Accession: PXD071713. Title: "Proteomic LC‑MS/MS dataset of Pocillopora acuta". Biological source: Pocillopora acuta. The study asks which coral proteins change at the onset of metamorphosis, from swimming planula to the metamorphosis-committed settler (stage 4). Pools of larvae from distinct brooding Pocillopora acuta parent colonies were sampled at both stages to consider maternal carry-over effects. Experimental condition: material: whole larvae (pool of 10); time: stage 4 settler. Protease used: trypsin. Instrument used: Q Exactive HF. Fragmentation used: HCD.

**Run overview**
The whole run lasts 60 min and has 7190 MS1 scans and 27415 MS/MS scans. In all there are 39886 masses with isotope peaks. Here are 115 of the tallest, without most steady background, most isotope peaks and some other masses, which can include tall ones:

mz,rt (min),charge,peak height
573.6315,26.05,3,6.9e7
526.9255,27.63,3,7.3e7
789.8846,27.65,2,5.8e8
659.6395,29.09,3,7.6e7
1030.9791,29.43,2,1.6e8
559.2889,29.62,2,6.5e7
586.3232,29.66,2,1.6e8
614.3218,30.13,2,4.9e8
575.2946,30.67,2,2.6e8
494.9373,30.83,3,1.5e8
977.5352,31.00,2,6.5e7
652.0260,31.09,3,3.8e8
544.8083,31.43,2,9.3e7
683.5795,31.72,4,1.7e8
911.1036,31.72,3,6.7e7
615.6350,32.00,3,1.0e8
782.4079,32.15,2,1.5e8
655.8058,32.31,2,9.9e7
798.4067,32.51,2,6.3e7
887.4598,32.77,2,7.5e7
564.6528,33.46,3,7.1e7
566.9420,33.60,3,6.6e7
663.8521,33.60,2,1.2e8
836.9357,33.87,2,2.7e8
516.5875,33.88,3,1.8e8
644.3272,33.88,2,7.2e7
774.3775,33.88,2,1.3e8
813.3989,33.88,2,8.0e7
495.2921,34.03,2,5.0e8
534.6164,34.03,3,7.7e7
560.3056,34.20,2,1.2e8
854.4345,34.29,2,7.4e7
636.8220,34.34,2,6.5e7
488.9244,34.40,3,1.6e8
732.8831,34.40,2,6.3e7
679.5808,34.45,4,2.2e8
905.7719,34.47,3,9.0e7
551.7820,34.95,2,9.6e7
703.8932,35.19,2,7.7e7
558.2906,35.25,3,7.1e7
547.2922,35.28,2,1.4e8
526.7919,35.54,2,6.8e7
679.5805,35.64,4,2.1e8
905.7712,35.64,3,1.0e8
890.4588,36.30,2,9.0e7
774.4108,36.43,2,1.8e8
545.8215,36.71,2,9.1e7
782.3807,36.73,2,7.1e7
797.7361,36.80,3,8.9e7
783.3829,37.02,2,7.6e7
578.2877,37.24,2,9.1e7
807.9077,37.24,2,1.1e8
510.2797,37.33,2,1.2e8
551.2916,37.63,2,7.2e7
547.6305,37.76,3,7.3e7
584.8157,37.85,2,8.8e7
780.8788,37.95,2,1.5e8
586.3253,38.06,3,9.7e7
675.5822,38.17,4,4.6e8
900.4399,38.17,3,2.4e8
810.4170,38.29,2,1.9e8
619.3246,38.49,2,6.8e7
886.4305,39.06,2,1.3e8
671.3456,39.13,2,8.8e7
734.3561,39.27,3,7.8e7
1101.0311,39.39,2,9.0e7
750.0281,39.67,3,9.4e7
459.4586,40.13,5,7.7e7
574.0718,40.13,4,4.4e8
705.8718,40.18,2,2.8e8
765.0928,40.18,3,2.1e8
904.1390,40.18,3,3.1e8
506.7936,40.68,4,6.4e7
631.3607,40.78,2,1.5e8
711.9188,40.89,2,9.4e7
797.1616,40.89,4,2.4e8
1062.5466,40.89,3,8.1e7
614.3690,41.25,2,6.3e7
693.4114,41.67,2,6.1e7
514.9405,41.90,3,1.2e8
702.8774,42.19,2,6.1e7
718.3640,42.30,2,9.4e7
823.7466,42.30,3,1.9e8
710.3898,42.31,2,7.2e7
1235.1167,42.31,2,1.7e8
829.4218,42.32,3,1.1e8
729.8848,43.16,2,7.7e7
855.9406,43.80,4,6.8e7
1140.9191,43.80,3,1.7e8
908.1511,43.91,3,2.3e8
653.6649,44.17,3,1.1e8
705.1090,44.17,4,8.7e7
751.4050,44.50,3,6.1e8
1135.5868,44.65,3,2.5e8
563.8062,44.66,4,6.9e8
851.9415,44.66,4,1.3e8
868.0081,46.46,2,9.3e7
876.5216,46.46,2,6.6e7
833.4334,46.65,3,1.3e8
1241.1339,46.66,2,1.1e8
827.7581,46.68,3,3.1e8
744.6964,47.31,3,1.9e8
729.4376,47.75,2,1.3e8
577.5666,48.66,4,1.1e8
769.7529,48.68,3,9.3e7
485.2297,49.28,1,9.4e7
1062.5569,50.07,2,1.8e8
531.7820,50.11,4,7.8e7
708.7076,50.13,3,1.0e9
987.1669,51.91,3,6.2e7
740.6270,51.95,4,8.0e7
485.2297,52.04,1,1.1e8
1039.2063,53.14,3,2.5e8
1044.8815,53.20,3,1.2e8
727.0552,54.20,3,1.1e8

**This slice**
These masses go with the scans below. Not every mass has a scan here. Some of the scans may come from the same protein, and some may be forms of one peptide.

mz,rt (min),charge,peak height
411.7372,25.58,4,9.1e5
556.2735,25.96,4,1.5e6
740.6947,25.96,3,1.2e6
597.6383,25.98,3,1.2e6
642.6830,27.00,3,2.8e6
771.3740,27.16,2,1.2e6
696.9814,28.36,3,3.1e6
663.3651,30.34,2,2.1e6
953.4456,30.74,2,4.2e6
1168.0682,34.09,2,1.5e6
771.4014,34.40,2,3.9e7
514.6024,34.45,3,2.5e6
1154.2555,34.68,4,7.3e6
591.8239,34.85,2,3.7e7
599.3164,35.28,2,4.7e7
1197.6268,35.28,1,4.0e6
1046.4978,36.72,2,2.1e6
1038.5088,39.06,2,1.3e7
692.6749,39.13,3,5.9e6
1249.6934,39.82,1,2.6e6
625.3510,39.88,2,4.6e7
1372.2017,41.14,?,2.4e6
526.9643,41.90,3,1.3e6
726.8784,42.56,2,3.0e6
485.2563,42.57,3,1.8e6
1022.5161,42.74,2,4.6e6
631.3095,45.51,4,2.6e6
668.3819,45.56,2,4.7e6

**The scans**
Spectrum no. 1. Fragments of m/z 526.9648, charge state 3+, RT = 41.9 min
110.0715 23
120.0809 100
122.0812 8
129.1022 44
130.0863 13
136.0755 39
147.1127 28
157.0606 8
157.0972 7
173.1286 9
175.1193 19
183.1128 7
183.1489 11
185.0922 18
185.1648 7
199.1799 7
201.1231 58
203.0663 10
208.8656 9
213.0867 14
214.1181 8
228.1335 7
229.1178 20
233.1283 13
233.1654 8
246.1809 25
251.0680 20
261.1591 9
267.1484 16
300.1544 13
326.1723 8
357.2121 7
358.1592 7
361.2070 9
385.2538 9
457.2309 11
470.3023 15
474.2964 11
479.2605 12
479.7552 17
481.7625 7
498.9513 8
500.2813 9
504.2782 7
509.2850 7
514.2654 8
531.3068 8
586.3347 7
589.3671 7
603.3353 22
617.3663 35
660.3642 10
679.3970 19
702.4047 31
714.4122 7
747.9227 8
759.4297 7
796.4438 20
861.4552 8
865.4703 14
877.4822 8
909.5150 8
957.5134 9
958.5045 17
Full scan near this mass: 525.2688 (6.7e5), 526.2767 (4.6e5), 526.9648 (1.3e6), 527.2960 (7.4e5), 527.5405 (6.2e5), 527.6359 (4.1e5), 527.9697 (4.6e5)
Peak identities: 147.11: y1; 246.18: y2; 361.21: y3; 474.30: y4; 603.34: y5; 702.40: y6; 865.47: y7; 481.76: y8(2+); 357.21: b3; 470.30: b4; 617.37: b5; 714.41: b6; 877.48: b7; 129.10: y1-H2O; 130.09: y1-NH3; 589.37: a5; 358.16: internal ELD; 457.23: internal VELD; 120.08: Imm-F; 136.08: Imm-Y
Possible sequences:
1. DKLIFPYVELDVK, secure, 98%

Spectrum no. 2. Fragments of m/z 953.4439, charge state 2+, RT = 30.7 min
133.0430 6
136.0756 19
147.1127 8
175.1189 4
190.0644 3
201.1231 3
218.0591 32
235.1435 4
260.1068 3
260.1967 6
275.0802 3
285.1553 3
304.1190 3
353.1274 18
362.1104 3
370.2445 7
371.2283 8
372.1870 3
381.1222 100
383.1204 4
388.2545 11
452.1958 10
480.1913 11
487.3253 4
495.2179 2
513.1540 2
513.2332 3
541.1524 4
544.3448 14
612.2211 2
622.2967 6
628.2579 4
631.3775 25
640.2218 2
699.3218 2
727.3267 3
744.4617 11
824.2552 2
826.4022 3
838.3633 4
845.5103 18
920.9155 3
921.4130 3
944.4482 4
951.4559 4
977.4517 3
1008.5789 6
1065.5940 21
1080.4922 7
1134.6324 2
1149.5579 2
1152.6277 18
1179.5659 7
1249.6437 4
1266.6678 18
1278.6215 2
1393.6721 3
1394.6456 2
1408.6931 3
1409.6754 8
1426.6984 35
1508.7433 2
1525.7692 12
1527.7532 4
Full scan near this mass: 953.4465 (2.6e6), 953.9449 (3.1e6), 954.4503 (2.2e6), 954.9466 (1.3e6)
Peak identities: 147.11: y1; 260.20: y2; 388.25: y3; 487.33: y4; 544.34: y5; 631.38: y6; 744.46: y7; 845.51: y8; 1008.58: y9; 1065.59: y10; 1152.63: y11; 1266.67: y12; 1426.70: y13; 1525.77: y14; 218.06: b2; 381.12: b3; 480.19: b4; 640.22: b5; 370.24: y3-H2O; 371.23: y3-NH3; 1249.64: y12-NH3; 1408.69: y13-H2O; 1409.68: y13-NH3; 1508.74: y14-NH3; 133.04: a1; 190.06: a2; 353.13: a3; 452.20: a4; 944.45: precursor-H2O(2+); 201.12: internal LS; 260.11: internal VC(cam); 275.08: internal C(cam)N; 285.16: internal GVQ; 362.11: internal C(cam)NS; 372.19: internal SGVQ; 136.08: Imm-Y
Possible sequences:
1. C(cam)GYVC(cam)NSGYTLSGVQIK, secure, 99%

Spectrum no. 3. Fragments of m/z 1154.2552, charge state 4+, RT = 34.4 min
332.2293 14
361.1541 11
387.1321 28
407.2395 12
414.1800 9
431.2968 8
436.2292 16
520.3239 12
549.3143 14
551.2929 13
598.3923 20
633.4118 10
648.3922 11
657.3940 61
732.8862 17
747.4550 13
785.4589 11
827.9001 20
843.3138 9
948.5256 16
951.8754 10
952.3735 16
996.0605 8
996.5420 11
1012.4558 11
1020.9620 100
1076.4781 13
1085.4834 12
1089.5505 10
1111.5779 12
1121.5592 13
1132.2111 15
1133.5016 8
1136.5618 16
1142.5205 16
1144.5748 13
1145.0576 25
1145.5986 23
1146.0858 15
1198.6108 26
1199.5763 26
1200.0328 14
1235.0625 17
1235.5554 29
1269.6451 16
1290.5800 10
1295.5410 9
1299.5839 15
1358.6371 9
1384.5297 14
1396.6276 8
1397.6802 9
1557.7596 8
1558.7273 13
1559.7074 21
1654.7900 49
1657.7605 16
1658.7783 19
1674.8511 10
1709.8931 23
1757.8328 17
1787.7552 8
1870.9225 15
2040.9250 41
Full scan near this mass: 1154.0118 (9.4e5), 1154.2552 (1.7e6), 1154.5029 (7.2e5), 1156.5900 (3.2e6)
Peak identities: 332.23: y3; 431.30: y4; 657.39: y6; 785.46: y7; 948.53: y8; 1111.58: y9; 1198.61: y10; 1269.65: y11; 1557.76: y13; 1654.79: y14; 827.90: y14(2+); 2040.93: y17; 1020.96: y17(2+); 1085.48: y18(2+); 1235.06: y21(2+); 1558.73: y27(2+); 361.15: b3; 1295.54: b11; 1787.76: b16; 951.88: b17(2+); 1012.46: y17-NH3(2+); 1076.48: y18-H2O(2+); 1133.50: y19-NH3(2+); 1290.58: y22-NH3(2+); 414.18: b4-H2O; 387.13: internal EPC(cam); 952.37: b17(2+) isotope; 1235.56: y21(2+) isotope
Possible sequences:
1. VC(cam)TAQC(cam)YAGHFSNSGFDLQADLEPC(cam)EPC(cam)QASYYQPEVGKK picked at isotope +2, favoured, 70%
2. VC(cam)TAQC(cam)YAGHFSN(deam)SGFDLQADLEPC(cam)EPC(cam)QASYYQPEVGKK picked at isotope +1, outside chance, 10%
3. VC(cam)TAQC(cam)YAGHFSNSGFDLQ(deam)ADLEPC(cam)EPC(cam)QASYYQPEVGKK picked at isotope +1, outside chance, 10%

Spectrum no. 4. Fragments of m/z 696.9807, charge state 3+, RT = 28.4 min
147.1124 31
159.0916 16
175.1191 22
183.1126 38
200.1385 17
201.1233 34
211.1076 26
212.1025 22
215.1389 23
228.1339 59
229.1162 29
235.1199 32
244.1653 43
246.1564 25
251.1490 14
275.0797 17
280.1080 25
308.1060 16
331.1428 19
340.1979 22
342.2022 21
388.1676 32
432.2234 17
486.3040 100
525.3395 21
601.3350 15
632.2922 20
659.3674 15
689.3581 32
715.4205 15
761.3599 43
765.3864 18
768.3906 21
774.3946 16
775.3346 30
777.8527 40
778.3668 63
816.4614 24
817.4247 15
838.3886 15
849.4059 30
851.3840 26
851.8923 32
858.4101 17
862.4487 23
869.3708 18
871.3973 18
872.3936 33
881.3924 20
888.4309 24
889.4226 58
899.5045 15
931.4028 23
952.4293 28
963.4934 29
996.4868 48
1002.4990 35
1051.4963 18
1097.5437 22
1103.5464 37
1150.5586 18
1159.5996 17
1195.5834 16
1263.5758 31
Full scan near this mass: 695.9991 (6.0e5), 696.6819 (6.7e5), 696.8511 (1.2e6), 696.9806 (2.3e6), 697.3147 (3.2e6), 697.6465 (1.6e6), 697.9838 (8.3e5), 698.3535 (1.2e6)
Peak identities: 147.11: y1; 486.30: y4; 601.34: y5; 761.36: y6; 889.42: y7; 1002.50: y8; 1103.55: y9; 1263.58: y10; 632.29: y10(2+); 777.85: y13(2+); 851.38: y14(2+); 931.40: y15(2+); 228.13: b2; 388.17: b3; 871.40: y7-H2O; 872.39: y7-NH3; 211.11: b2-NH3; 200.14: a2; 340.20: internal PNK; 851.89: y14(2+) isotope
Possible sequences:
1. LNC(cam)FGSFC(cam)TIQC(cam)DPNKK, secure, 99%

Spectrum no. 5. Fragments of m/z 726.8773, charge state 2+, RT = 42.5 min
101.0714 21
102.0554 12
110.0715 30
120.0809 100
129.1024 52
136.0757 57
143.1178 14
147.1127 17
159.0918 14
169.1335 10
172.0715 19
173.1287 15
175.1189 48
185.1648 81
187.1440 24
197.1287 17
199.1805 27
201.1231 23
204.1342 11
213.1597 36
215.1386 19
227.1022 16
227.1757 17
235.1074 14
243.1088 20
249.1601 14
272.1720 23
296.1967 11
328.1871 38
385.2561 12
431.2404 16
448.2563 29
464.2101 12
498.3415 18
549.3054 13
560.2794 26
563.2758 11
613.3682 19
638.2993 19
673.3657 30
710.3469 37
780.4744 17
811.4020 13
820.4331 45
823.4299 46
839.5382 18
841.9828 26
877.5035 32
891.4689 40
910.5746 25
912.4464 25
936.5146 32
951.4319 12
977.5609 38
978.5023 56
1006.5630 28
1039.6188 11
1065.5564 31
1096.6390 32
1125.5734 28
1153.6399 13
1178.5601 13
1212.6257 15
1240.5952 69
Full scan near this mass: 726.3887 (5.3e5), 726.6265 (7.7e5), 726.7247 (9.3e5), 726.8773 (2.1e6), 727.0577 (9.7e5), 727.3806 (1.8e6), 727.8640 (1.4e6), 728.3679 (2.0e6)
Peak identities: 175.12: y1; 431.24: y3; 560.28: y4; 673.37: y5; 820.43: y6; 891.47: y7; 978.50: y8; 1125.57: y9; 1240.60: y10; 213.16: b2; 328.19: b3; 185.16: a2; 101.07: Imm-Q; 102.06: Imm-E; 120.08: Imm-F
Possible sequences:
1. LVDFSAFLEQQR, secure, 99%
Looks chimeric with: NDQGEALLDILPR, charge 2, m/z 727.39; its peaks: 272.17: y2; 385.26: y3; 498.34: y4; 613.37: y5; 839.54: y7; 910.57: y8; 1039.62: y9; 1096.64: y10

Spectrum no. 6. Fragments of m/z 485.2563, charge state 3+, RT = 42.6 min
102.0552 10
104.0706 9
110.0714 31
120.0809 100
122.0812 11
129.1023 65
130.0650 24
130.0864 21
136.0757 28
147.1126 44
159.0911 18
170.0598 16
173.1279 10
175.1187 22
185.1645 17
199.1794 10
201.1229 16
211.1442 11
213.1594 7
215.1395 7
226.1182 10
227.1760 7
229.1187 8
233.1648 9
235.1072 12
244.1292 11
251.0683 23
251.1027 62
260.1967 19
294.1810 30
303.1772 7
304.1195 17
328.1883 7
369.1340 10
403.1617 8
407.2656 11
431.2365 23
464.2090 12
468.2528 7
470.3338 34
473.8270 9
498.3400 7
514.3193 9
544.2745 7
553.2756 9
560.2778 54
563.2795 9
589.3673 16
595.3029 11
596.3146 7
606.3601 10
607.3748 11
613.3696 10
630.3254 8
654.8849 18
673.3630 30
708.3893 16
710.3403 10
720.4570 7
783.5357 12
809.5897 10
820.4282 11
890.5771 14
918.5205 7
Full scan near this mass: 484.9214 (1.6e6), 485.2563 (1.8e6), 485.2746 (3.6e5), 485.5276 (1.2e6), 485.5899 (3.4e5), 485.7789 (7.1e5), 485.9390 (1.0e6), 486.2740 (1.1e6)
Peak identities: 175.12: y1; 303.18: y2; 431.24: y3; 560.28: y4; 673.36: y5; 820.43: y6; 213.16: b2; 328.19: b3; 544.27: b5-H2O; 185.16: a2; 102.06: Imm-E; 120.08: Imm-F
Possible sequences:
1. LVDFSAFLEQQR picked at isotope +1, secure, 99%

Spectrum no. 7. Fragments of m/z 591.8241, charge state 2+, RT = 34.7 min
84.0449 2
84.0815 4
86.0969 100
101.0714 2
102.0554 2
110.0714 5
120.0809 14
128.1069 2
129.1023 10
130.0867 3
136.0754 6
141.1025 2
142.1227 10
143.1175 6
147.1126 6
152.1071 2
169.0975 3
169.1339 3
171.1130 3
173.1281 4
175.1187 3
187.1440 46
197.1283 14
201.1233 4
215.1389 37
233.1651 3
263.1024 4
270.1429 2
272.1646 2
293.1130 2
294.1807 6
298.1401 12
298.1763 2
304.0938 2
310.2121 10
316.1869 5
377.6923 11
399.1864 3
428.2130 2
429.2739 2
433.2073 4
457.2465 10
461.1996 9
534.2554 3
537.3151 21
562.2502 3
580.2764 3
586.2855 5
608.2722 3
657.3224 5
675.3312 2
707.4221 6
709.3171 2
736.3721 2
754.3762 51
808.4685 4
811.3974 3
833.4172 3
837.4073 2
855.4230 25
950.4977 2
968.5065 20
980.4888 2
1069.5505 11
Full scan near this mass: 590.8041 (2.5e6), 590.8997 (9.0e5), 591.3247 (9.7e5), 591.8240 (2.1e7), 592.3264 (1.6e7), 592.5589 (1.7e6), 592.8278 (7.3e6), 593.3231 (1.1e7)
Peak identities: 147.11: y1; 294.18: y2; 457.25: y3; 586.29: y4; 657.32: y5; 754.38: y6; 377.69: y6(2+); 855.42: y7; 428.21: y7(2+); 968.51: y8; 1069.55: y9; 215.14: b2; 429.27: b4; 129.10: y1-H2O; 130.09: y1-NH3; 736.37: y6-H2O; 837.41: y7-H2O; 950.50: y8-H2O; 197.13: b2-H2O; 310.21: b3-H2O; 187.14: a2; 141.10: internal PA-CO; 169.10: internal PA; 270.14: internal TPA; 293.11: internal EY; 298.14: internal PAE; 298.18: internal TIT-H2O; 316.19: internal TIT; 399.19: internal TPAE; 461.20: internal PAEY; 608.27: internal PAEYF; 84.04: Imm-E-H2O; 84.08: Imm-K-NH3; 86.10: Imm-L/I; 102.06: Imm-E; 120.08: Imm-F; 136.08: Imm-Y
Possible sequences:
1. ITITPAEYFK, secure, 99%
Looks chimeric with: FDLTGIPPAPR, charge 2, m/z 592.33; its peaks: 175.12: y1; 263.10: b2; 534.26: b5; 537.32: y5; 707.42: y7; 808.47: y8

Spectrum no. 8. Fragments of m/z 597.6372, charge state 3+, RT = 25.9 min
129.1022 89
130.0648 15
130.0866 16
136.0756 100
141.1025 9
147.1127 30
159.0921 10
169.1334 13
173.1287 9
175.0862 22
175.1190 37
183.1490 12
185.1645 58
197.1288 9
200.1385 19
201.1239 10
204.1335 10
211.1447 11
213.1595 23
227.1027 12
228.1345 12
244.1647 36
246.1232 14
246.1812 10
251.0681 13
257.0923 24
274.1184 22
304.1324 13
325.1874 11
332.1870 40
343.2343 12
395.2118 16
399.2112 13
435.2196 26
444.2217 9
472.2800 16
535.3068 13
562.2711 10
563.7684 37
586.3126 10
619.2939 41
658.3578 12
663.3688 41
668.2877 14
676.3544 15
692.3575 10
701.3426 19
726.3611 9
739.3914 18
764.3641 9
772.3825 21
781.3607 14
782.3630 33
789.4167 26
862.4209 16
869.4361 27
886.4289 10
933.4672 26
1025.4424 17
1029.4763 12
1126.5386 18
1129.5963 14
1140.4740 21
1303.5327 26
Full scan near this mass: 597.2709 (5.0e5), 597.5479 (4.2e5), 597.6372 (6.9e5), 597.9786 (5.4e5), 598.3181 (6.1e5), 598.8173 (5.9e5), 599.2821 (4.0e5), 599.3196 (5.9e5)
Peak identities: 147.11: y1; 246.18: y2; 343.23: y3; 472.28: y4; 586.31: y6; 701.34: y7; 772.38: y8; 869.44: y9; 435.22: y9(2+); 658.36: b6; 129.10: y1-H2O; 130.09: y1-NH3; 764.36: b15-H2O(2+); 136.08: Imm-Y
Possible sequences:
1. GKVEMIYTPADGGEPVK, secure, 99%

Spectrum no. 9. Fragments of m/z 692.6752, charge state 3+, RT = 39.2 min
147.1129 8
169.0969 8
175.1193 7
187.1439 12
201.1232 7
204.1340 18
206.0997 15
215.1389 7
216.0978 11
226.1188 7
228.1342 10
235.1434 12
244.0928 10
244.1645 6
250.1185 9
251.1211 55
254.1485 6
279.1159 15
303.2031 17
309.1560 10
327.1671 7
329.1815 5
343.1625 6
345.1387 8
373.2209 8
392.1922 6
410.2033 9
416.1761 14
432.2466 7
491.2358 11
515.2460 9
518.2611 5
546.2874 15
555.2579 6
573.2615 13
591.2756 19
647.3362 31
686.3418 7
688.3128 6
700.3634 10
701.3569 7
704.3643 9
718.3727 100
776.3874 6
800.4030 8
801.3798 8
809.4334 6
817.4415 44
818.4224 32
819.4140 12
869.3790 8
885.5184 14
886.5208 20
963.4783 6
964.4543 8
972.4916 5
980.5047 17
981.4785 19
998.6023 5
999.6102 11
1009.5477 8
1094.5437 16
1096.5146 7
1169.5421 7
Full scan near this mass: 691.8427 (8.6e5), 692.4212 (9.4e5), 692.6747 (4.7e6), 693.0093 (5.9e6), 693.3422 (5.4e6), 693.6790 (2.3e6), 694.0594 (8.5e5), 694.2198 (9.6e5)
Peak identities: 147.11: y1; 204.13: y2; 303.20: y3; 432.25: y4; 546.29: y5; 647.34: y6; 718.37: y7; 817.44: y8; 980.50: y9; 1094.54: y10; 279.12: b2; 869.38: b8; 1096.51: b10; 700.36: y7-H2O; 963.48: y9-NH3; 688.31: b7-H2O; 964.45: b9-H2O; 251.12: a2; 169.10: internal PA; 216.10: internal TN; 226.12: internal PAG; 228.13: internal LN; 244.09: internal NE; 327.17: internal PAGT; 343.16: internal NEV; 345.14: internal TNE; 416.18: internal ATNE; 591.28: internal PAGTTY
Possible sequences:
1. MFPAGTTYLNYVATNEVGK, secure, 99%

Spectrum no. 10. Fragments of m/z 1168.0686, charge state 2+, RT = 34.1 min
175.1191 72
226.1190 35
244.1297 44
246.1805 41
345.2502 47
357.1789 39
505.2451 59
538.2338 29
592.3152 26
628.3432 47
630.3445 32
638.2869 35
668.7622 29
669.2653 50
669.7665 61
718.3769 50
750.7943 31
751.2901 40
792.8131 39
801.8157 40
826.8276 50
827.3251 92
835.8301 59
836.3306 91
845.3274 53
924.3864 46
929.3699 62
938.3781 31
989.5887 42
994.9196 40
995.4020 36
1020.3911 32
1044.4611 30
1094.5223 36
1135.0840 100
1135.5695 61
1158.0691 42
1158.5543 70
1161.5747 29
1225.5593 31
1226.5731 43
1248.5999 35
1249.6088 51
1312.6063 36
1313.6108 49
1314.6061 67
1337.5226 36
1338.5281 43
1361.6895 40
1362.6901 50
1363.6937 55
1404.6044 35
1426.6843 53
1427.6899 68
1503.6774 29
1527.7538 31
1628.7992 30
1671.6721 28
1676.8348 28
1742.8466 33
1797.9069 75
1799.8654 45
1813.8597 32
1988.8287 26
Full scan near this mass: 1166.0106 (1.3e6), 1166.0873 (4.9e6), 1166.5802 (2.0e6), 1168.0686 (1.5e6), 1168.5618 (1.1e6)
Peak identities: 718.38: y7; 1797.91: y17; 244.13: b2; 538.23: b4; 226.12: b2-H2O
Possible sequences:
1. DKM(ox)FPAGTTYLNYVATNEVGK, uncertain, 60%

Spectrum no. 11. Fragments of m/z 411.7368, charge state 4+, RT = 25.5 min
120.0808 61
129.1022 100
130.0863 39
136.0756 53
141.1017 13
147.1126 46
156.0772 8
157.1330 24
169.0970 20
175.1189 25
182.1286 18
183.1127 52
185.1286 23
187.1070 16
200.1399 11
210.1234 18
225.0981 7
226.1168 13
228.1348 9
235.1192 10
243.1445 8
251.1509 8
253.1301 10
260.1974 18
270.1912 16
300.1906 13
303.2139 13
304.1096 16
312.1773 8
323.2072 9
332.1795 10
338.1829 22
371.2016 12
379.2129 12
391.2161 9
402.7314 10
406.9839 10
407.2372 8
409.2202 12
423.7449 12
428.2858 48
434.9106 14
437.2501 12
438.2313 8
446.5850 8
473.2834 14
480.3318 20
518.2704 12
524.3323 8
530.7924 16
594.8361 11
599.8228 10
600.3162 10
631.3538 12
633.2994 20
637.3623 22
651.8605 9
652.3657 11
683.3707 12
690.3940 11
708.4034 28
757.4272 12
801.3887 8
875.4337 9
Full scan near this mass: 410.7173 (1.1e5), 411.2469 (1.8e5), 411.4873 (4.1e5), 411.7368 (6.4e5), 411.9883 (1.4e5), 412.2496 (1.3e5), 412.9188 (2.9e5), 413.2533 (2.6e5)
Peak identities: 147.11: y1; 260.20: y2; 428.29: y4; 423.74: y7(2+); 473.28: y8(2+); 530.79: y9(2+); 594.84: y10(2+); 651.86: y11(2+); 434.91: y11(3+); 708.40: y12(2+); 228.13: b2; 129.10: y1-H2O; 130.09: y1-NH3; 210.12: b2-H2O; 323.21: b3-H2O; 437.25: b4-H2O; 683.37: b12-H2O(2+); 200.14: a2; 406.98: precursor-H2O(4+); 518.27: internal DVFR; 120.08: Imm-F; 407.24: precursor-H2O(4+) isotope; 652.37: y11(2+) isotope
Possible sequences:
1. QVINKDVFRDPALK picked at isotope +1, secure, 99%

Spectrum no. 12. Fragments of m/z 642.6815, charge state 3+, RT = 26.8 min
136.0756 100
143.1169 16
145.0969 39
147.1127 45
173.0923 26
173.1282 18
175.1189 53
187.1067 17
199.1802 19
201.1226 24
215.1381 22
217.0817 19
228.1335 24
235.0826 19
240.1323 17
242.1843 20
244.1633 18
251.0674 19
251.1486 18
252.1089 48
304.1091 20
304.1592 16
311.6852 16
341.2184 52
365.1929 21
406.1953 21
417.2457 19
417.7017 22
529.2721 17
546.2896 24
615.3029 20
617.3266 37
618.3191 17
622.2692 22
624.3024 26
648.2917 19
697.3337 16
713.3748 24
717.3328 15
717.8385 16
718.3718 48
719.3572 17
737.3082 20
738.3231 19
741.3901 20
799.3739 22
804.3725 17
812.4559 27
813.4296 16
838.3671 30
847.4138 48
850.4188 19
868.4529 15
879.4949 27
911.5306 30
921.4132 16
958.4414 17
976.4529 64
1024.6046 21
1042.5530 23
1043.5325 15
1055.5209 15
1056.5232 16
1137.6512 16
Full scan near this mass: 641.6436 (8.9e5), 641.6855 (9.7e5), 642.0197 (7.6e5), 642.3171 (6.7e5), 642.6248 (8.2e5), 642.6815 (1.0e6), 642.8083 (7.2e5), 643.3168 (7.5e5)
Peak identities: 147.11: y1; 244.16: y2; 341.22: y3; 713.37: y6; 812.46: y7; 911.53: y8; 1024.60: y9; 173.09: b2; 145.10: a2
Possible sequences:
1. TAQC(cam)QTVIIVVDKEPPK, secure, 99%

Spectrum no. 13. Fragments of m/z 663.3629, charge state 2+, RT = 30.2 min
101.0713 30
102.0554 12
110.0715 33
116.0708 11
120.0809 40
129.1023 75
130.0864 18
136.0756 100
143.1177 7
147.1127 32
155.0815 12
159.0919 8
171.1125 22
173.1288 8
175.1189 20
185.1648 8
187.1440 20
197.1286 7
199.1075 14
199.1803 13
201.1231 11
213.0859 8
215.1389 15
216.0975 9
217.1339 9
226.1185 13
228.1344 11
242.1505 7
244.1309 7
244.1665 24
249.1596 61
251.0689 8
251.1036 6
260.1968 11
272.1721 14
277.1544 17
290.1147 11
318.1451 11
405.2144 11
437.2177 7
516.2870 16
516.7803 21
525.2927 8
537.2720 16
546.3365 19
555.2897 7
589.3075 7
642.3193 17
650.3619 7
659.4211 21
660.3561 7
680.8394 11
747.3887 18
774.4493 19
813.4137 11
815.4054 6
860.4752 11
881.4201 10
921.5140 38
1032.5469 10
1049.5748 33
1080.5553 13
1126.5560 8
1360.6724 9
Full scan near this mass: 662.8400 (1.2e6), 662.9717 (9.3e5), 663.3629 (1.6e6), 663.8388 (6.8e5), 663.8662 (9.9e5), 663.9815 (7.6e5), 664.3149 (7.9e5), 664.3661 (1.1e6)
Peak identities: 147.11: y1; 546.34: y5; 659.42: y6; 774.45: y7; 921.51: y8; 1049.57: y9; 525.29: y9(2+); 277.15: b2; 405.21: b3; 129.10: y1-H2O; 130.09: y1-NH3; 1032.55: y9-NH3; 516.29: y9-H2O(2+); 516.78: y9-NH3(2+); 249.16: a2; 143.12: internal LG-CO; 171.11: internal LG; 226.12: internal GSV-H2O; 242.15: internal IQ; 244.13: internal GSV; 101.07: Imm-Q; 120.08: Imm-F; 136.08: Imm-Y
Possible sequences:
1. YIQFDLGSVRK, secure, 99%

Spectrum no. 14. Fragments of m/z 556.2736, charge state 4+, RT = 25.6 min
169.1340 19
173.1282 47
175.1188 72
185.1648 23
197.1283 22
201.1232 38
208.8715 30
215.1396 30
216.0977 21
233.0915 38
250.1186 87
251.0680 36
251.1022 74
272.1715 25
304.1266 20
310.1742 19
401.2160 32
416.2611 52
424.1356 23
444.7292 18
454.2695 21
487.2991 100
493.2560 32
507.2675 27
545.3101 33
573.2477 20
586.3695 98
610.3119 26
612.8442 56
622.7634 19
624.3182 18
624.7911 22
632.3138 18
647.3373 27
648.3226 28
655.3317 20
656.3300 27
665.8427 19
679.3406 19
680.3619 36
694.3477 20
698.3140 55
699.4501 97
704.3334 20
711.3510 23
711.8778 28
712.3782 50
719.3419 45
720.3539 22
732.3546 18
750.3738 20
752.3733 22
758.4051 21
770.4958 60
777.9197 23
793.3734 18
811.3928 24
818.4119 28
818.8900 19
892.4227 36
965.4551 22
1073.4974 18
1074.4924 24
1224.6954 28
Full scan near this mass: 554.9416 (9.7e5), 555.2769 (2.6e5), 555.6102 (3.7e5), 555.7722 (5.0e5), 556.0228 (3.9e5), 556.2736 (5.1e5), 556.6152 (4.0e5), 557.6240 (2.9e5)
Peak identities: 175.12: y1; 416.26: y4; 487.30: y5; 586.37: y6; 699.45: y7; 770.50: y8; 454.27: y9(2+); 1224.70: y12; 612.84: y12(2+); 777.92: y15(2+); 648.32: y19(3+); 250.12: a2
Possible sequences:
1. NYDDGTSDKPYGHALVAGIAR picked at isotope +2, probable, 95%

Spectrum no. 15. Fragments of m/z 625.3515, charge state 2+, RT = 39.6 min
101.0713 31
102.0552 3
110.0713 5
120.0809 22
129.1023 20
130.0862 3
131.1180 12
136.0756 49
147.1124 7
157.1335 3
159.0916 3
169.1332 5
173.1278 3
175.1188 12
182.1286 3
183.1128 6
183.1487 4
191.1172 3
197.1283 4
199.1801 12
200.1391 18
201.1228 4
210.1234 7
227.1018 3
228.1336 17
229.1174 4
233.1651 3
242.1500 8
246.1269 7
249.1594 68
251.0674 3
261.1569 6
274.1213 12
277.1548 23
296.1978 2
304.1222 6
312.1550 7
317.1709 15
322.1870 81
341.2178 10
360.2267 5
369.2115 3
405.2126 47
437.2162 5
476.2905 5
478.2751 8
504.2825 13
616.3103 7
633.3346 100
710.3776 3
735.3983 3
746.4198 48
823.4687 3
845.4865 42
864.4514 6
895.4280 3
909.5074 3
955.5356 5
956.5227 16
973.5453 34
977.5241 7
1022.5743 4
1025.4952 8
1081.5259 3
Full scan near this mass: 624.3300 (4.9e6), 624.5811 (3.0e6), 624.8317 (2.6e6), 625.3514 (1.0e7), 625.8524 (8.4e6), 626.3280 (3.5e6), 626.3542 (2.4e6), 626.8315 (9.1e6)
Peak identities: 175.12: y1; 322.19: y2; 437.22: y3; 633.33: y5; 317.17: y5(2+); 746.42: y6; 845.49: y7; 973.55: y8; 277.15: b2; 405.21: b3; 504.28: b4; 616.31: y5-NH3; 955.54: y8-H2O; 956.52: y8-NH3; 478.28: y8-H2O(2+); 249.16: a2; 169.13: internal PV-CO; 197.13: internal PV; 200.14: internal QV-CO; 228.13: internal QV; 242.15: internal IQ; 312.16: internal PVD; 341.22: internal IQV; 101.07: Imm-Q; 120.08: Imm-F; 136.08: Imm-Y
Possible sequences:
1. YIQVIPVDFR, secure, 99%

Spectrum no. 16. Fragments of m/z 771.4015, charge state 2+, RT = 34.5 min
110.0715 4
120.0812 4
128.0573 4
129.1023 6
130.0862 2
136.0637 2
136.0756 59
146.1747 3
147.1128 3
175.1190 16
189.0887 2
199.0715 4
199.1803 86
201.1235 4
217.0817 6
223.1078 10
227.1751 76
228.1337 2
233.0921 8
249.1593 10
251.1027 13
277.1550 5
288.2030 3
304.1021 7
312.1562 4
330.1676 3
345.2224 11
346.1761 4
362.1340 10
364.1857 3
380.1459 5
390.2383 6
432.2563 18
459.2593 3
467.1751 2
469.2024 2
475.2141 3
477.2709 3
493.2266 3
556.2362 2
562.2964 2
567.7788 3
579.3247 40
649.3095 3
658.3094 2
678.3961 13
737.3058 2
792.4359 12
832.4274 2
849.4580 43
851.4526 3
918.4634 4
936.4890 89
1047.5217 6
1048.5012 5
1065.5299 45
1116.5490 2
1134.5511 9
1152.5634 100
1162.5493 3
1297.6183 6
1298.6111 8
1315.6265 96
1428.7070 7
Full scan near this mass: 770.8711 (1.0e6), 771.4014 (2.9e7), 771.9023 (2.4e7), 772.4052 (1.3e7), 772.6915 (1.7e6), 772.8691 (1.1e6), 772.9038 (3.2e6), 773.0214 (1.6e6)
Peak identities: 175.12: y1; 288.20: y2; 345.22: y3; 432.26: y4; 579.32: y5; 678.40: y6; 792.44: y7; 849.46: y8; 936.49: y9; 1065.53: y10; 1152.56: y11; 1315.63: y12; 1428.71: y13; 227.18: b2; 390.24: b3; 477.27: b4; 562.30: y5-NH3; 832.43: y8-NH3; 1047.52: y10-H2O; 1048.50: y10-NH3; 1134.55: y11-H2O; 567.78: y11-H2O(2+); 1297.62: y12-H2O; 1298.61: y12-NH3; 649.31: y12-H2O(2+); 459.26: b4-H2O; 199.18: a2; 189.09: internal SE-CO; 199.07: internal SE-H2O; 217.08: internal SE; 223.11: internal YS-CO; 233.09: internal YS-H2O; 249.16: internal LY-CO; 251.10: internal YS; 277.16: internal LY; 346.18: internal LYS-H2O; 362.13: internal YSE-H2O; 364.19: internal LYS; 380.15: internal YSE; 467.18: internal YSES; 493.23: internal LYSE; 120.08: Imm-F; 136.08: Imm-Y
Possible sequences:
1. ILYSESGNVFSGIR, secure, 99%

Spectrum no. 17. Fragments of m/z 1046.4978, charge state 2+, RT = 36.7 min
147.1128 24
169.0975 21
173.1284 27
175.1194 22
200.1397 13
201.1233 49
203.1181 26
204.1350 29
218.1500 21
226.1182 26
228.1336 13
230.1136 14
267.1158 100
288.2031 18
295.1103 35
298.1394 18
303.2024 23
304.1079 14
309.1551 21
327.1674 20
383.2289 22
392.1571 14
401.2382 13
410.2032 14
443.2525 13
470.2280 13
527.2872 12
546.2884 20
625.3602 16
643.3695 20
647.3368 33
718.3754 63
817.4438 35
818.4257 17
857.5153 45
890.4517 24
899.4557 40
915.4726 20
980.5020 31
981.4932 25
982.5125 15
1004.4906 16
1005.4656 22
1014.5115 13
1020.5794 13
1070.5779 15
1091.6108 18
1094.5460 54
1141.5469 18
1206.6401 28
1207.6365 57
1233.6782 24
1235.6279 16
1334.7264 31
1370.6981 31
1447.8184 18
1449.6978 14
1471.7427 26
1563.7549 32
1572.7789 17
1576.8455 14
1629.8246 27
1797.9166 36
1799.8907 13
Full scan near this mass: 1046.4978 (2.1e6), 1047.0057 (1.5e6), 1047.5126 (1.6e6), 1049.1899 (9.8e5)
Compared with scan 9, this peptide measures about 15.98 Da heavier. Recurring here: that scan's y2, y3, y5, y6, y7, y8, y9 and y10.
Peak identities: 147.11: y1; 204.14: y2; 303.20: y3; 546.29: y5; 647.34: y6; 718.38: y7; 817.44: y8; 980.50: y9; 1094.55: y10; 1207.64: y11; 1370.70: y12; 1471.74: y13; 1572.78: y14; 1629.82: y15; 1797.92: y17; 899.46: y17(2+); 295.11: b2; 392.16: b3; 890.45: y17-H2O(2+); 267.12: a2; 1014.51: precursor-CH4SO(2+); 169.10: internal PA; 200.14: internal LN-CO; 226.12: internal PAG; 228.13: internal LN; 230.11: internal AGT; 327.17: internal PAGT
Possible sequences:
1. M(ox)FPAGTTYLNYVATNEVGK, probable, 90%

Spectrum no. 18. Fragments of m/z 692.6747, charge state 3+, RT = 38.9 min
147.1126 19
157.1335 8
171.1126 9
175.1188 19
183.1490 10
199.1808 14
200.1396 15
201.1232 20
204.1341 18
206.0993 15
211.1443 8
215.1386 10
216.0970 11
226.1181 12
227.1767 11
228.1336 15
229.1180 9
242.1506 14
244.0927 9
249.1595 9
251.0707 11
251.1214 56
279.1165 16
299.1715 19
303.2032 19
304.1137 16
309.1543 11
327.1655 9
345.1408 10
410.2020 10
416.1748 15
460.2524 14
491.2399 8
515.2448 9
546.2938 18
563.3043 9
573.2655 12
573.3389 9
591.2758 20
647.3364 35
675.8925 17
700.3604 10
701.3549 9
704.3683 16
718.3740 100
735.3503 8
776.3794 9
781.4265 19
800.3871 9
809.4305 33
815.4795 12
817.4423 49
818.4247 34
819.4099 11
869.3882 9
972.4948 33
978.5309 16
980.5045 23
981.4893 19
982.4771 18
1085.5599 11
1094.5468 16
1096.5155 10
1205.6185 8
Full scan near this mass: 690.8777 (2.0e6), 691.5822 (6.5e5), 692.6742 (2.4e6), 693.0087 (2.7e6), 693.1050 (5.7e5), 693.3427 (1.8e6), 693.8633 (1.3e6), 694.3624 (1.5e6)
Same precursor as scan 9 and at about the same time. The peaks in common include scan 9's y2, y3, y5, y6, y7, y8, y9 and y10.
Peak identities: 147.11: y1; 204.13: y2; 303.20: y3; 546.29: y5; 647.34: y6; 718.37: y7; 817.44: y8; 980.50: y9; 1094.55: y10; 279.12: b2; 869.39: b8; 982.48: b9; 1096.52: b10; 700.36: y7-H2O; 251.12: a2; 226.12: internal PAG; 327.17: internal PAGT; 345.14: internal TNE; 416.17: internal ATNE; 591.28: internal PAGTTY
Possible sequences:
1. MFPAGTTYLNYVATNEVGK, probable, 85%

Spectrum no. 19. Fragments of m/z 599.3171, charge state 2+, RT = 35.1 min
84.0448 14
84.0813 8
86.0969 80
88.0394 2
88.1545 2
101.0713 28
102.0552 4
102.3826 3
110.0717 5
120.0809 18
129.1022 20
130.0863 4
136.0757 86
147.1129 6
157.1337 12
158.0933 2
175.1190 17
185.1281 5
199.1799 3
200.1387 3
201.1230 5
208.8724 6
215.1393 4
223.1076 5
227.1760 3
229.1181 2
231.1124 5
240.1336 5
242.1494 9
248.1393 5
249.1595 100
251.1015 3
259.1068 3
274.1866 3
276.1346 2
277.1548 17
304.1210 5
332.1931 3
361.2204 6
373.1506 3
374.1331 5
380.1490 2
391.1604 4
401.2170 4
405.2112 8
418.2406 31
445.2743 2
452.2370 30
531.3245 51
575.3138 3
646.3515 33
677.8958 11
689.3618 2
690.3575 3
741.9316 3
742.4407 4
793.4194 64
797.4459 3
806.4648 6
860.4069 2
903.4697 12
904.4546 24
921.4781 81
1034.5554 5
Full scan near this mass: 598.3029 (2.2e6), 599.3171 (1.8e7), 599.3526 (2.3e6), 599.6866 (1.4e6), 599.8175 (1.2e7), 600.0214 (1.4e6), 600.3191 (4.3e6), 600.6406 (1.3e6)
Against scan 13, the neutral mass is about 128.09 Da lighter. The peaks in common include scan 13's b2 and b3. Shifted by that mass: scan 13's y5 to 418.24 (y4 here), y6 to 531.32 (y5 here), y7 to 646.35 (y6 here), y8 to 793.42 (y7 here), y9 to 921.48 (y8 here).
Peak identities: 175.12: y1; 274.19: y2; 361.22: y3; 418.24: y4; 531.32: y5; 646.35: y6; 793.42: y7; 921.48: y8; 1034.56: y9; 277.15: b2; 405.21: b3; 158.09: y1-NH3; 401.22: y4-NH3; 903.47: y8-H2O; 904.45: y8-NH3; 452.24: y8-H2O(2+); 249.16: a2; 201.12: internal DL-CO; 229.12: internal DL; 242.15: internal IQ; 248.14: internal QF-CO; 276.13: internal QF; 391.16: internal QFD; 84.04: Imm-Q-NH3; 86.10: Imm-L/I; 88.04: Imm-D; 101.07: Imm-Q; 120.08: Imm-F; 136.08: Imm-Y
Possible sequences:
1. YIQFDLGSVR, secure, 99%

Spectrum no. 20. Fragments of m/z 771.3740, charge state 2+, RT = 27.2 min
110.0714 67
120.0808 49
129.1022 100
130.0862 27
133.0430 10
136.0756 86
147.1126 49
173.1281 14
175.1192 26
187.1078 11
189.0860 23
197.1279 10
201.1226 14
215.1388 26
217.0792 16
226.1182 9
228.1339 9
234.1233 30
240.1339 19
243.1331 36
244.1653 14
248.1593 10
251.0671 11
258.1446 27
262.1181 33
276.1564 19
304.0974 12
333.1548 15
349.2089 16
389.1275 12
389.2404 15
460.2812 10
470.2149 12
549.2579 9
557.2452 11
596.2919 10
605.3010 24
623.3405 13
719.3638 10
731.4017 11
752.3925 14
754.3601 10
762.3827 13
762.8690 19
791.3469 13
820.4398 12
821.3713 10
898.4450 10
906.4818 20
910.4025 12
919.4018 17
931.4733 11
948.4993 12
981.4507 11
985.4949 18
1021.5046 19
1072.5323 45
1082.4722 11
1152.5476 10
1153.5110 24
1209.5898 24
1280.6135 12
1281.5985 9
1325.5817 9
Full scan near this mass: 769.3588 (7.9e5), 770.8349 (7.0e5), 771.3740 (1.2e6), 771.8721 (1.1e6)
Peak identities: 147.11: y1; 276.16: y2; 389.24: y3; 460.28: y4; 623.34: y5; 985.49: y8; 1072.53: y9; 1209.59: y10; 605.30: y10(2+); 1280.61: y11; 262.12: b2; 333.15: b3; 470.21: b4; 557.25: b5; 791.35: b7; 919.40: b8; 1082.47: b9; 1153.51: b10; 129.10: y1-H2O; 130.09: y1-NH3; 258.14: y2-H2O; 596.29: y10-H2O(2+); 234.12: a2; 762.87: precursor-NH3(2+); 215.14: internal LE-CO; 243.13: internal LE; 110.07: Imm-H; 120.08: Imm-F; 136.08: Imm-Y
Possible sequences:
1. NFAHSSFQYALEK, secure, 99%

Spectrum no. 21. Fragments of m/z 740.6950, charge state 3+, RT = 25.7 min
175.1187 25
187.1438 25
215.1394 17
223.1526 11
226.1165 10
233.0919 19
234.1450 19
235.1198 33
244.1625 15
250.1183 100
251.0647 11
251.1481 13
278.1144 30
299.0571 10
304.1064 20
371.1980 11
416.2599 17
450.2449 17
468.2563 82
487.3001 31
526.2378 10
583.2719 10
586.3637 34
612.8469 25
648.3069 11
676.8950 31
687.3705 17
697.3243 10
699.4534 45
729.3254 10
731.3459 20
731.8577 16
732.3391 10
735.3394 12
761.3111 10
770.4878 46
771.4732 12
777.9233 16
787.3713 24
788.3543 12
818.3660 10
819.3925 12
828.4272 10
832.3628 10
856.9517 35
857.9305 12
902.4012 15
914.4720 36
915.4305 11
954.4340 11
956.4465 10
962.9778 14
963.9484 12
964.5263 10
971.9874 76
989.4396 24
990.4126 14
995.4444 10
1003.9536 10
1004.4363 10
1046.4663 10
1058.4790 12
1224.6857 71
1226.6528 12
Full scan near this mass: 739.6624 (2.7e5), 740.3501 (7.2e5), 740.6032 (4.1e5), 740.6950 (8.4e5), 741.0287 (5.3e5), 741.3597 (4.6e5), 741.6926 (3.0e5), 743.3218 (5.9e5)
Peak identities: 175.12: y1; 416.26: y4; 487.30: y5; 586.36: y6; 699.45: y7; 770.49: y8; 1224.69: y12; 612.85: y12(2+); 676.90: y13(2+); 777.92: y15(2+); 856.95: y17(2+); 914.47: y18(2+); 971.99: y19(2+); 278.11: b2; 761.31: b14(2+); 962.98: y19-H2O(2+); 250.12: a2; 526.24: internal PYGHA
Possible sequences:
1. NYDDGTSDKPYGHALVAGIAR, secure, 99%

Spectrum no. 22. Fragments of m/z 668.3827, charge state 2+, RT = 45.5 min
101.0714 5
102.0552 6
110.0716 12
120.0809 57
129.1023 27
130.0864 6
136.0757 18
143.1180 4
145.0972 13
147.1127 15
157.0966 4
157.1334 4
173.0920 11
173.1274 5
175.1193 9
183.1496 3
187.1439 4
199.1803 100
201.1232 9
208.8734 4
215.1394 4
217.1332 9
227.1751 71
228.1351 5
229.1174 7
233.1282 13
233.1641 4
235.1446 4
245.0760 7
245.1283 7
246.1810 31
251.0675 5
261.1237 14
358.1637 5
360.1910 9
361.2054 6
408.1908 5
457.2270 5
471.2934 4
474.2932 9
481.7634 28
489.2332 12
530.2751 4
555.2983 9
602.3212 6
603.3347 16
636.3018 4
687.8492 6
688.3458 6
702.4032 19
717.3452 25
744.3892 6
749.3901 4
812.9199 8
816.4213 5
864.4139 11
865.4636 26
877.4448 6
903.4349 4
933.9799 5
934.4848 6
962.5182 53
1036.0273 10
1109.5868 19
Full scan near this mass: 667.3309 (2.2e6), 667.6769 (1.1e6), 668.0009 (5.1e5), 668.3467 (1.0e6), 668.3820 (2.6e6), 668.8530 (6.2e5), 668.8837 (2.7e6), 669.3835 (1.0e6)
Against scan 1, this peptide measures about 243.12 Da lighter. Recurring here: that scan's y1, y2, y3, y4, y5, y6, y7 and y8(2+). Moved by the same mass: scan 1's b4 to 227.18 (b2 here), b6 to 471.29 (b4 here).
Peak identities: 147.11: y1; 246.18: y2; 361.21: y3; 474.29: y4; 603.33: y5; 702.40: y6; 865.46: y7; 962.52: y8; 481.76: y8(2+); 1109.59: y9; 555.30: y9(2+); 227.18: b2; 471.29: b4; 129.10: y1-H2O; 130.09: y1-NH3; 199.18: a2; 201.12: internal VE-CO; 217.13: internal FP-CO; 229.12: internal VE; 233.13: internal PY-CO; 245.13: internal FP; 261.12: internal PY; 358.16: internal ELD; 360.19: internal PYV; 408.19: internal FPY; 457.23: internal VELD; 489.23: internal PYVE; 602.32: internal PYVEL; 717.35: internal PYVELD; 102.06: Imm-E; 120.08: Imm-F; 136.08: Imm-Y
Possible sequences:
1. LIFPYVELDVK, secure, 99%

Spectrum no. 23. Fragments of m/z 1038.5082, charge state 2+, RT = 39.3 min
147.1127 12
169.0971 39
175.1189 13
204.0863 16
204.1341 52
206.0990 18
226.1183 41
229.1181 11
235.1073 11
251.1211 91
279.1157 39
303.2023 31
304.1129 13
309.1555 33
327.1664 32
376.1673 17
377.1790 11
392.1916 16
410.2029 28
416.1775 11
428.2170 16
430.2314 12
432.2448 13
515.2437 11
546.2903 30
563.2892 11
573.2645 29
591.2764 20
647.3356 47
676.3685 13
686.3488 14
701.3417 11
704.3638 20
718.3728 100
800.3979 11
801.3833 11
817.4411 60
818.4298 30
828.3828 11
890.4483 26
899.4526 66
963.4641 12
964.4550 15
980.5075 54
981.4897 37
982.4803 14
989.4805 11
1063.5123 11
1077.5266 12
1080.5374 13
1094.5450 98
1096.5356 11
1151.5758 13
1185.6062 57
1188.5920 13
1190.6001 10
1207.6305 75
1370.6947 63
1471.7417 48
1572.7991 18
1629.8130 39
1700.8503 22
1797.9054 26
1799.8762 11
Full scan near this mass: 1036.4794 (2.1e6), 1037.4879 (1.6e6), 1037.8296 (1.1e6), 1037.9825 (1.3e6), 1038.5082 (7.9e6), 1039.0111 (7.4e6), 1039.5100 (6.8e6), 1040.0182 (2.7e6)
Same neutral mass as scan 18, in a different charge state and at about the same time. Recurring here: that scan's y2, y3, y5, y6, y7, y8, y9 and y10.
Peak identities: 147.11: y1; 204.13: y2; 303.20: y3; 432.24: y4; 546.29: y5; 647.34: y6; 718.37: y7; 817.44: y8; 980.51: y9; 1094.55: y10; 1207.63: y11; 1370.69: y12; 1471.74: y13; 1572.80: y14; 1629.81: y15; 1700.85: y16; 1797.91: y17; 899.45: y17(2+); 279.12: b2; 376.17: b3; 701.34: y7-NH3; 1077.53: y10-NH3; 1190.60: y11-NH3; 890.45: y17-H2O(2+); 964.46: b9-H2O; 251.12: a2; 169.10: internal PA; 226.12: internal PAG; 229.12: internal EV; 327.17: internal PAGT; 377.18: internal NYV; 416.18: internal ATNE; 428.22: internal PAGTT; 591.28: internal PAGTTY
Possible sequences:
1. MFPAGTTYLNYVATNEVGK, secure, 99%

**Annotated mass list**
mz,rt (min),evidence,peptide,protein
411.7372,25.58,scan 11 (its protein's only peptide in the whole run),QVINKDVFRDPALK picked at isotope +1,Large ribosomal subunit protein eL27 (A0A3M6TLR4) (rests on one peptide)
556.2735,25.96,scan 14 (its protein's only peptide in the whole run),NYDDGTSDKPYGHALVAGIAR picked at isotope +2,Large ribosomal subunit protein eL27 (A0A3M6TLR4) (rests on one peptide)
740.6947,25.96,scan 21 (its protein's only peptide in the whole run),NYDDGTSDKPYGHALVAGIAR,Large ribosomal subunit protein eL27 (A0A3M6TLR4) (rests on one peptide)
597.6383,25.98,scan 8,GKVEMIYTPADGGEPVK,Isocitrate dehydrogenase [NADP] (A0A3M6TVL1)
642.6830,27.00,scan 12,TAQC(cam)QTVIIVVDKEPPK,"Sushi, von Willebrand factor type A, EGF and pentraxin domain-containing protein 1 (A0AAU9WDN6)"
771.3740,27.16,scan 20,NFAHSSFQYALEK,Isocitrate dehydrogenase [NADP] (A0A3M6TVL1)
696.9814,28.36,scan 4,LNC(cam)FGSFC(cam)TIQC(cam)DPNKK,"Sushi, von Willebrand factor type A, EGF and pentraxin domain-containing protein 1 (A0AAU9WDN6)"
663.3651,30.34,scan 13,YIQFDLGSVRK,"Sushi, von Willebrand factor type A, EGF and pentraxin domain-containing protein 1 (A0AAU9WDN6)"
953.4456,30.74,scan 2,C(cam)GYVC(cam)NSGYTLSGVQIK,"Sushi, von Willebrand factor type A, EGF and pentraxin domain-containing protein 1 (A0AAU9WDN6)"
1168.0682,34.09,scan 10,DKM(ox)FPAGTTYLNYVATNEVGK (uncertain),"a variant or close relative of Sushi, von Willebrand factor type A, EGF and pentraxin domain-containing protein 1 (A0AAU9WDN6), if the peptide is right"
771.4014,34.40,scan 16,ILYSESGNVFSGIR,"Sushi, von Willebrand factor type A, EGF and pentraxin domain-containing protein 1 (A0AAU9WDN6)"
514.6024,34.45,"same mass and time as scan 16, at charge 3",ILYSESGNVFSGIR,"Sushi, von Willebrand factor type A, EGF and pentraxin domain-containing protein 1 (A0AAU9WDN6)"
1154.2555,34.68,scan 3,VC(cam)TAQC(cam)YAGHFSNSGFDLQADLEPC(cam)EPC(cam)QASYYQPEVGKK picked at isotope +2 (uncertain),"Sushi, von Willebrand factor type A, EGF and pentraxin domain-containing protein 1 (A0AAU9WDN6)"
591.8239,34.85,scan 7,ITITPAEYFK,"Sushi, von Willebrand factor type A, EGF and pentraxin domain-containing protein 1 (A0AAU9WDN6)"
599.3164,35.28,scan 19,YIQFDLGSVR,"Sushi, von Willebrand factor type A, EGF and pentraxin domain-containing protein 1 (A0AAU9WDN6)"
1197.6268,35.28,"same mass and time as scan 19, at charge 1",YIQFDLGSVR,"Sushi, von Willebrand factor type A, EGF and pentraxin domain-containing protein 1 (A0AAU9WDN6)"
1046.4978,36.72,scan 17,M(ox)FPAGTTYLNYVATNEVGK,"a variant or close relative of Sushi, von Willebrand factor type A, EGF and pentraxin domain-containing protein 1 (A0AAU9WDN6)"
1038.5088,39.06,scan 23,MFPAGTTYLNYVATNEVGK,"a variant or close relative of Sushi, von Willebrand factor type A, EGF and pentraxin domain-containing protein 1 (A0AAU9WDN6)"
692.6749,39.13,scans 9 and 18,MFPAGTTYLNYVATNEVGK,"a variant or close relative of Sushi, von Willebrand factor type A, EGF and pentraxin domain-containing protein 1 (A0AAU9WDN6)"
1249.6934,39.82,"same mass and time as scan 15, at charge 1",YIQVIPVDFR,"Sushi, von Willebrand factor type A, EGF and pentraxin domain-containing protein 1 (A0AAU9WDN6)"
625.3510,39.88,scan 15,YIQVIPVDFR,"Sushi, von Willebrand factor type A, EGF and pentraxin domain-containing protein 1 (A0AAU9WDN6)"
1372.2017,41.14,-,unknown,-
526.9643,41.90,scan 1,DKLIFPYVELDVK,Isocitrate dehydrogenase [NADP] (A0A3M6TVL1)
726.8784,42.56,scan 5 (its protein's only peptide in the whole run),LVDFSAFLEQQR,TEA domain-containing protein (A0A3M6TTI0) (rests on one peptide)
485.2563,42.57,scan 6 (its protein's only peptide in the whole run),LVDFSAFLEQQR picked at isotope +1,TEA domain-containing protein (A0A3M6TTI0) (rests on one peptide)
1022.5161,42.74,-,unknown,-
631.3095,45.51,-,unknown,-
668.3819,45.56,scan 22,LIFPYVELDVK,Isocitrate dehydrogenase [NADP] (A0A3M6TVL1)

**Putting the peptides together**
- Scans 1, 8, 20 and 22: 4 peptides of Isocitrate dehydrogenase [NADP] (pdam_00023242, A0A3M6TVL1, Pocillopora damicornis). These scans cover residues 27-39, 155-171 and 196-208 of its 432 residues.
- Scans 2, 3, 4, 7, 9, 12, 13, 15, 16, 17, 18, 19 and 23: 10 peptides of Sushi, von Willebrand factor type A, EGF and pentraxin domain-containing protein 1 (PMEA_00005976, A0AAU9WDN6, Pocillopora meandrina) or of its close relatives. Scan 10 may belong here too.
- Scans 11, 14 and 21: 2 peptides of Large ribosomal subunit protein eL27 (pdam_00009843, A0A3M6TLR4, Pocillopora damicornis). These scans cover residues 28-48 and 94-107 of its 787 residues.